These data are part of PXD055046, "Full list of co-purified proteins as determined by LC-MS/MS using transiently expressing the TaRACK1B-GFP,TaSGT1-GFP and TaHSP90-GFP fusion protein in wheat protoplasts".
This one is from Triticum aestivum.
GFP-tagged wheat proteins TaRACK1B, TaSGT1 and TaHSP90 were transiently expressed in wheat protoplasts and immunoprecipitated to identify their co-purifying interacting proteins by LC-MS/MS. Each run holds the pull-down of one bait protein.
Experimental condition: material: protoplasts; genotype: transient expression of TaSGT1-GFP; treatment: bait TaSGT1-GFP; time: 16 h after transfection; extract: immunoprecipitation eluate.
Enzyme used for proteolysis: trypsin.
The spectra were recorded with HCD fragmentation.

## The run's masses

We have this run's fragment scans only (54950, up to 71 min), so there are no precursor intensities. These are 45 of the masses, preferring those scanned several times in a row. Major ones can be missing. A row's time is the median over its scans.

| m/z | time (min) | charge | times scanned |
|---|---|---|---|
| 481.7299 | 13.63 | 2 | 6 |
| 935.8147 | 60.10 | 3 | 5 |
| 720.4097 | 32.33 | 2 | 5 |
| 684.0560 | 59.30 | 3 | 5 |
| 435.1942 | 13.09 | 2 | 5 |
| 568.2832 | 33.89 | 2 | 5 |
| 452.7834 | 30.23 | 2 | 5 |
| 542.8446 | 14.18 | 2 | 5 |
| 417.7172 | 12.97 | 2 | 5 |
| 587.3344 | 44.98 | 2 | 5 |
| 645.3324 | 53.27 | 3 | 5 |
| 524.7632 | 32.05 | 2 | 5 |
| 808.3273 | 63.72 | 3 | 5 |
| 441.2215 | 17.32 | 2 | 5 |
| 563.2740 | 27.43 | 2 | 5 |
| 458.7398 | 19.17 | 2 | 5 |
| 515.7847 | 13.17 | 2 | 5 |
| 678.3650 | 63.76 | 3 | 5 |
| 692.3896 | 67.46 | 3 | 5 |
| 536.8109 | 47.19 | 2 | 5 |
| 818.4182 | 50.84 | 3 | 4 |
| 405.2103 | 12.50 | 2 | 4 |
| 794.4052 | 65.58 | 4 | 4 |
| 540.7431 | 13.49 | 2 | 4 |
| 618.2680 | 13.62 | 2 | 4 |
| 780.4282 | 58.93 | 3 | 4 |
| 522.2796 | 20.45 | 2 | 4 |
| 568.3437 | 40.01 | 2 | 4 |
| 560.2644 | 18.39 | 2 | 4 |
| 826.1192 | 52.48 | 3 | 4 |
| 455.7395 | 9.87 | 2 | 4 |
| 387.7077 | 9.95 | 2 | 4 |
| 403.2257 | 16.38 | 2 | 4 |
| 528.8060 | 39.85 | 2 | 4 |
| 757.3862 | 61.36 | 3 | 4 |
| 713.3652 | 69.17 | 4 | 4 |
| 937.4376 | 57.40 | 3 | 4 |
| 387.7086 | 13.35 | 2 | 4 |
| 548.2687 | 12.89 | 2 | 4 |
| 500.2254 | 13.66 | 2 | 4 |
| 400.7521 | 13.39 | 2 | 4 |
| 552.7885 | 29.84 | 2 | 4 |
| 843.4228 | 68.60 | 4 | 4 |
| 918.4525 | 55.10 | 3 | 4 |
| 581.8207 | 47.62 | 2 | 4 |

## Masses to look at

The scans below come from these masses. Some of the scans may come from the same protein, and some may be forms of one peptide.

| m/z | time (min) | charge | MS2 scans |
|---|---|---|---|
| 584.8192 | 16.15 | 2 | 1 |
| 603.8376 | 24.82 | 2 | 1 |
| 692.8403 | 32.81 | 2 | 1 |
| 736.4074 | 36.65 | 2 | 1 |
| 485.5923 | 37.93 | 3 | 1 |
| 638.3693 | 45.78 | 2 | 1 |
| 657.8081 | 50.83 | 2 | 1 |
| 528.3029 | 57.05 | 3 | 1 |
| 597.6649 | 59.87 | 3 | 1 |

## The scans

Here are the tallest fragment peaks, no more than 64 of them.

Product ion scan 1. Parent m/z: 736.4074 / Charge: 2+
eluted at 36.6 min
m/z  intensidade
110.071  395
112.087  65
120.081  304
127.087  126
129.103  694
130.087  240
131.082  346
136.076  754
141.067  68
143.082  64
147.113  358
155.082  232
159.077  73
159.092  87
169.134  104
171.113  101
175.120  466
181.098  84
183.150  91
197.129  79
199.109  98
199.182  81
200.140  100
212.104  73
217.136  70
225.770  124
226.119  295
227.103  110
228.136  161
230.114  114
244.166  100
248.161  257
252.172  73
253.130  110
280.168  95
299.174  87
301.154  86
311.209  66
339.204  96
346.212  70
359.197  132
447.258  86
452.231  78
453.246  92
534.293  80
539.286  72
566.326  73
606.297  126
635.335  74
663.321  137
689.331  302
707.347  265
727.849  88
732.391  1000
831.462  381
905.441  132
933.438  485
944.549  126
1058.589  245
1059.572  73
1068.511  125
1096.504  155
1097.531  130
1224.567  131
Fragment assignments: none
Proposed peptide: not identified

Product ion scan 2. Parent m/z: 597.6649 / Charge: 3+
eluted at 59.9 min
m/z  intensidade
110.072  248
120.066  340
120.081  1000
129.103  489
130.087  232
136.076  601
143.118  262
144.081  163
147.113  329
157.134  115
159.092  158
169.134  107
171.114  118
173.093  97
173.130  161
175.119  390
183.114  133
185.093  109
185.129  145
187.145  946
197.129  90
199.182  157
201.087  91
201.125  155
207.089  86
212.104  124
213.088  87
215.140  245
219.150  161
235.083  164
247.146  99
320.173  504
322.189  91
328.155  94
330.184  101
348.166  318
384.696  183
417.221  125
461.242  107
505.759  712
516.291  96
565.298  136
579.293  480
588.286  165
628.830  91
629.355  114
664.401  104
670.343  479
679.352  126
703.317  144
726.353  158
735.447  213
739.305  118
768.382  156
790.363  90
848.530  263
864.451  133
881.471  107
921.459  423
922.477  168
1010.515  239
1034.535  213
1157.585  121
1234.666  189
Fragment assignments:
- 175.12: y1 +R
- 322.19: y2 +F
- 588.29: y4 +HE
- 864.45: y6 +YL
- 921.46: y7 +G
- 1034.54: y8 +L
- 1234.67: y10 +SL
- 215.14: b2 +TL
- 197.13: b2-H2O
- 187.15: a2
- 110.07: imm H
- 120.08: imm F
- 136.08: imm Y
Proposed peptide: TLQTISLLGYLHEFR (near certain)

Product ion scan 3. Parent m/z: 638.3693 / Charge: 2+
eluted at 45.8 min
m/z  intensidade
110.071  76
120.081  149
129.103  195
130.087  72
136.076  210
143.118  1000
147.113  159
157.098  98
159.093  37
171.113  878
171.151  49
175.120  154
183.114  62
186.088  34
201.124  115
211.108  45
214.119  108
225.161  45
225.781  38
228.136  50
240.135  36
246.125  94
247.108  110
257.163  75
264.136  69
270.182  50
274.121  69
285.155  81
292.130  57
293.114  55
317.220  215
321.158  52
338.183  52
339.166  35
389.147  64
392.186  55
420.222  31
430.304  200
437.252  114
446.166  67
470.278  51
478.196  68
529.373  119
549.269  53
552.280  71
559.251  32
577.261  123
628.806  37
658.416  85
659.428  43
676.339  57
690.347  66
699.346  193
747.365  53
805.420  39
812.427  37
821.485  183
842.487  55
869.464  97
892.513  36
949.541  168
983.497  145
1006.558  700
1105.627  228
Fragment assignments:
- 147.11: y1 +K
- 317.22: y3 +GL
- 430.30: y4 +I
- 529.37: y5 +V
- 658.42: y6 +E
- 821.49: y7 +Y
- 892.51: y8 +A
- 949.54: y9 +G
- 1006.56: y10 +G
- 1105.63: y11 +V
- 171.11: b2 +AV
- 270.18: b3 +V
- 747.37: b8
- 129.10: y1-H2O
- 130.09: y1-NH3
- 437.25: b6-H2O
- 143.12: a2
- 157.10: VG internal
- 186.09: GGA internal
- 214.12: VGG internal
- 285.16: VGGA internal
- 292.13: GAY internal
- 293.11: YE internal
- 392.19: YEV internal
- 136.08: imm Y
Proposed peptide: AVVGGAYEVIGLK (near certain)

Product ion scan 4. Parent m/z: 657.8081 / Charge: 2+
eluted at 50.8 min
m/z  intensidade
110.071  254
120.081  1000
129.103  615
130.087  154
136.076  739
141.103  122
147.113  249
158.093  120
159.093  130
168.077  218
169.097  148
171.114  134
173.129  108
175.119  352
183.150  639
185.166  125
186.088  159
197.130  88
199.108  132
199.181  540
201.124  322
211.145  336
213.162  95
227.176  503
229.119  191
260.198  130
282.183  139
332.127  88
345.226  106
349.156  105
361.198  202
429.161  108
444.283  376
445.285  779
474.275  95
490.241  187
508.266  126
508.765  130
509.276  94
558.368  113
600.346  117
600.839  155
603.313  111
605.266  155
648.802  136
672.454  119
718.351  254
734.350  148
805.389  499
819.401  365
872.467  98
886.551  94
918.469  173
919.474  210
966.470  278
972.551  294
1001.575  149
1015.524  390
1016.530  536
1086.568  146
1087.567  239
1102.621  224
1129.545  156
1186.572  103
Fragment assignments:
- 175.12: y1 +R
- 361.20: y2 +W
- 490.24: y3 +E
- 605.27: y4 +D
- 718.35: y5 +L
- 819.40: y6 +T
- 966.47: y7 +F
- 1129.55: y8 +Y
- 1186.57: y9 +G
- 186.09: b2 +QG
- 349.16: b3 +Y
- 168.08: b2-H2O
- 332.13: b3-NH3
- 158.09: a2
- 648.80: precursor-H2O^2
- 120.08: imm F
- 136.08: imm Y
- 159.09: imm W
Proposed peptide: QGYFTLDEWR (near certain)

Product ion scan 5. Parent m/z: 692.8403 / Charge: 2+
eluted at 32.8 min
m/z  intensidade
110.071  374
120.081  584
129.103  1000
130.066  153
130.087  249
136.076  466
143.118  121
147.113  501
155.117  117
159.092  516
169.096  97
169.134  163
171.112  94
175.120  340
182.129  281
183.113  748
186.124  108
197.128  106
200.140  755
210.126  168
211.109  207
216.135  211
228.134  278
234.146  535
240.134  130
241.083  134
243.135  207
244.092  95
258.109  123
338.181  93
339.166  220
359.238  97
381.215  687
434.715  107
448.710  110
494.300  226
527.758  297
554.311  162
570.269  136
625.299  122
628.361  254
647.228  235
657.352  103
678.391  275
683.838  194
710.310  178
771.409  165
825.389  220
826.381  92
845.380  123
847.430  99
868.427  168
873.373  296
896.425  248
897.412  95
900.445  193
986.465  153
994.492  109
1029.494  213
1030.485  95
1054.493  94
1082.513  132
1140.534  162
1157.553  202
Fragment assignments: none
Proposed peptide: unknown

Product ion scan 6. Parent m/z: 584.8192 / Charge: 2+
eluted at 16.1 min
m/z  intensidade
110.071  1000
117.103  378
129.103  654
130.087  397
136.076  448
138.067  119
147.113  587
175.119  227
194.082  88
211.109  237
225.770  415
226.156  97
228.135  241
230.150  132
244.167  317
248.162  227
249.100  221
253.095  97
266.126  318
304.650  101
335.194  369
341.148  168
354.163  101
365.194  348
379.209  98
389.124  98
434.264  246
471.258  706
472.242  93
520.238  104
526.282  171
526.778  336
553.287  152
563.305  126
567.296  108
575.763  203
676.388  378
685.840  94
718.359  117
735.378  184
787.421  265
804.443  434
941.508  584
Fragment assignments:
- 147.11: y1 +K
- 248.16: y2 +T
- 335.19: y3 +S
- 434.26: y4 +V
- 563.31: y5 +E
- 676.39: y6 +L
- 804.44: y7 +Q
- 941.51: y8 +H
- 471.26: y8^2
- 228.14: b2 +VQ
- 365.19: b3 +H
- 735.38: b6 +QLE
- 129.10: y1-H2O
- 130.09: y1-NH3
- 230.15: y2-H2O
- 787.42: y7-NH3
- 526.28: y9-H2O^2
- 526.78: y9-NH3^2
- 211.11: b2-NH3
- 718.36: b6-NH3
- 266.13: QH internal
- 379.21: HQL internal
- 110.07: imm H
Proposed peptide: VQHQLEVSTK (near certain)

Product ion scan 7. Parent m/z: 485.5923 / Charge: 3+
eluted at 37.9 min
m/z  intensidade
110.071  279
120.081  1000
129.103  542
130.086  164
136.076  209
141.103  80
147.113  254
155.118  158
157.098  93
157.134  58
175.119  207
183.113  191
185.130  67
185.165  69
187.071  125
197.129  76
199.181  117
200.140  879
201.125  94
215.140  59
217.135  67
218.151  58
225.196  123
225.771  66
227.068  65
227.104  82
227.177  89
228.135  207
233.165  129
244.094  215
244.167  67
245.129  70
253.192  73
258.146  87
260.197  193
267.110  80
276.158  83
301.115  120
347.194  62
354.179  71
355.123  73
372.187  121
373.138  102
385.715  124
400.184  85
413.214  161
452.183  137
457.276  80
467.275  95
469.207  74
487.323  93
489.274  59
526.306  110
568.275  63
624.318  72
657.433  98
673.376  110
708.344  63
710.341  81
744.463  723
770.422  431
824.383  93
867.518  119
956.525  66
Fragment assignments:
- 147.11: y1 +K
- 276.16: y2 +E
- 413.21: y3 +H
- 526.31: y4 +L
- 673.38: y5 +F
- 770.42: y6 +P
- 385.72: y6^2
- 956.53: y8 +SV
- 157.10: b2 +VG
- 400.18: b5 +GGE
- 130.09: y1-NH3
- 258.15: y2-H2O
- 568.28: b7-H2O
- 129.10: a2
- 372.19: a5
- 244.09: GGE internal
- 301.12: GGGE internal
- 624.32: PFLHE internal
- 110.07: imm H
- 120.08: imm F
Proposed peptide: VGGGEVSVPFLHEK (near certain)

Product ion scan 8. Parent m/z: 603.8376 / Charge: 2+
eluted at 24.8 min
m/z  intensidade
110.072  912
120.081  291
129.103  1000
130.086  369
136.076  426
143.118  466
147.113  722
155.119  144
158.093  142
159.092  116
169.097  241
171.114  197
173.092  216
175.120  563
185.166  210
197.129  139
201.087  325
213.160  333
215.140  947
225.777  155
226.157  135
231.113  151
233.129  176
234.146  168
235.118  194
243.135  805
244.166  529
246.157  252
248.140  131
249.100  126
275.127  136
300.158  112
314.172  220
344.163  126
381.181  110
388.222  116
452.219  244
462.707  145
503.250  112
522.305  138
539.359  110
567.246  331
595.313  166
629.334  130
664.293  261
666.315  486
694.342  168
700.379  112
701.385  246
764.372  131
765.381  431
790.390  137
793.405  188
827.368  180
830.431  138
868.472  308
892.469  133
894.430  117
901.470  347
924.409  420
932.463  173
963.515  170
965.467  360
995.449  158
Fragment assignments:
- 147.11: y1 +K
- 244.17: y2 +P
- 171.11: b2 +GI
- 694.34: b7
- 793.41: b8 +V
- 892.47: b9 +V
- 963.52: b10 +A
- 129.10: y1-H2O
- 130.09: y1-NH3
- 226.16: y2-H2O
- 143.12: a2
- 110.07: imm H
Proposed peptide: GITGPHMVVAPK (near certain)

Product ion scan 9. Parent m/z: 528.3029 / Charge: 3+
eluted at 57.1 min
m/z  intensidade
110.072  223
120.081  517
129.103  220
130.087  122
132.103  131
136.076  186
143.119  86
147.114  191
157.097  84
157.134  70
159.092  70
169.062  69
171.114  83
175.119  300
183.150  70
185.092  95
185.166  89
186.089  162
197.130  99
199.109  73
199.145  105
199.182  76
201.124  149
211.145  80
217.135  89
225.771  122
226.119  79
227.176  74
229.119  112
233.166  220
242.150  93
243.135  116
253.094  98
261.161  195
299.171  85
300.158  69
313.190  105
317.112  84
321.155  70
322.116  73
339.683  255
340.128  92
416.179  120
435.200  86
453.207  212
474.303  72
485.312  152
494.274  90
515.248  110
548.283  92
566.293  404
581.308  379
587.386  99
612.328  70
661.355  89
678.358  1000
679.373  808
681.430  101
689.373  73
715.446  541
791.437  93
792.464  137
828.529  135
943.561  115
Fragment assignments:
- 175.12: y1 +R
- 494.27: y4 +GVY
- 581.31: y5 +S
- 678.36: y6 +P
- 339.68: y6^2
- 791.44: y7 +L
- 253.09: b2 +DH
- 340.13: b3 +S
- 453.21: b4 +L
- 566.29: b5 +L
- 679.37: b6 +L
- 792.46: b7 +I
- 321.16: y2-NH3
- 322.12: b3-H2O
- 435.20: b4-H2O
- 548.28: b5-H2O
- 129.10: GV-CO internal
- 157.10: GV internal
- 183.15: LP-CO internal
- 185.09: PS internal
- 199.18: LL-CO internal
- 201.12: SL internal
- 211.15: LP internal
- 227.18: LL internal
- 110.07: imm H
- 136.08: imm Y
Proposed peptide: DHSLLLILPSGVYR (near certain)

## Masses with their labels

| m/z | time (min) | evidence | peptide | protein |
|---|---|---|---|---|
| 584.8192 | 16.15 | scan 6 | VQHQLEVSTK | Protein VACUOLELESS1 (A0A9R1K171) |
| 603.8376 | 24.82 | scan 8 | GITGPHMVVAPK | Chromatin-remodeling complex ATPase (A0A9R0G4H8) |
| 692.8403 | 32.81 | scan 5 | no label | - |
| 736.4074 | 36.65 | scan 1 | no label | - |
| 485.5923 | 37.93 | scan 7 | VGGGEVSVPFLHEK | DNA damage-inducible protein 1 (A0A3B6NNR5) |
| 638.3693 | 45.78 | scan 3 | AVVGGAYEVIGLK | L-lactate dehydrogenase (A0A7H4LBP8) |
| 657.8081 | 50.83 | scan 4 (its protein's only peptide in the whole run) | QGYFTLDEWR | Defective in cullin neddylation protein (A0A1D6CYN5) (rests on one peptide) |
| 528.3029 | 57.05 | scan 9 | DHSLLLILPSGVYR | Association with the SNF1 complex (ASC) domain-containing protein (A0A3B6IR69) |
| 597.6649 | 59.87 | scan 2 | TLQTISLLGYLHEFR | Chromatin-remodeling complex ATPase (A0A9R0G4H8) |

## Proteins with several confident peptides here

- Scans 2 and 8: 2 peptides of Chromatin-remodeling complex ATPase (CFC21_112293, A0A9R0G4H8). These scans cover residues 267-293 of its 1107 residues.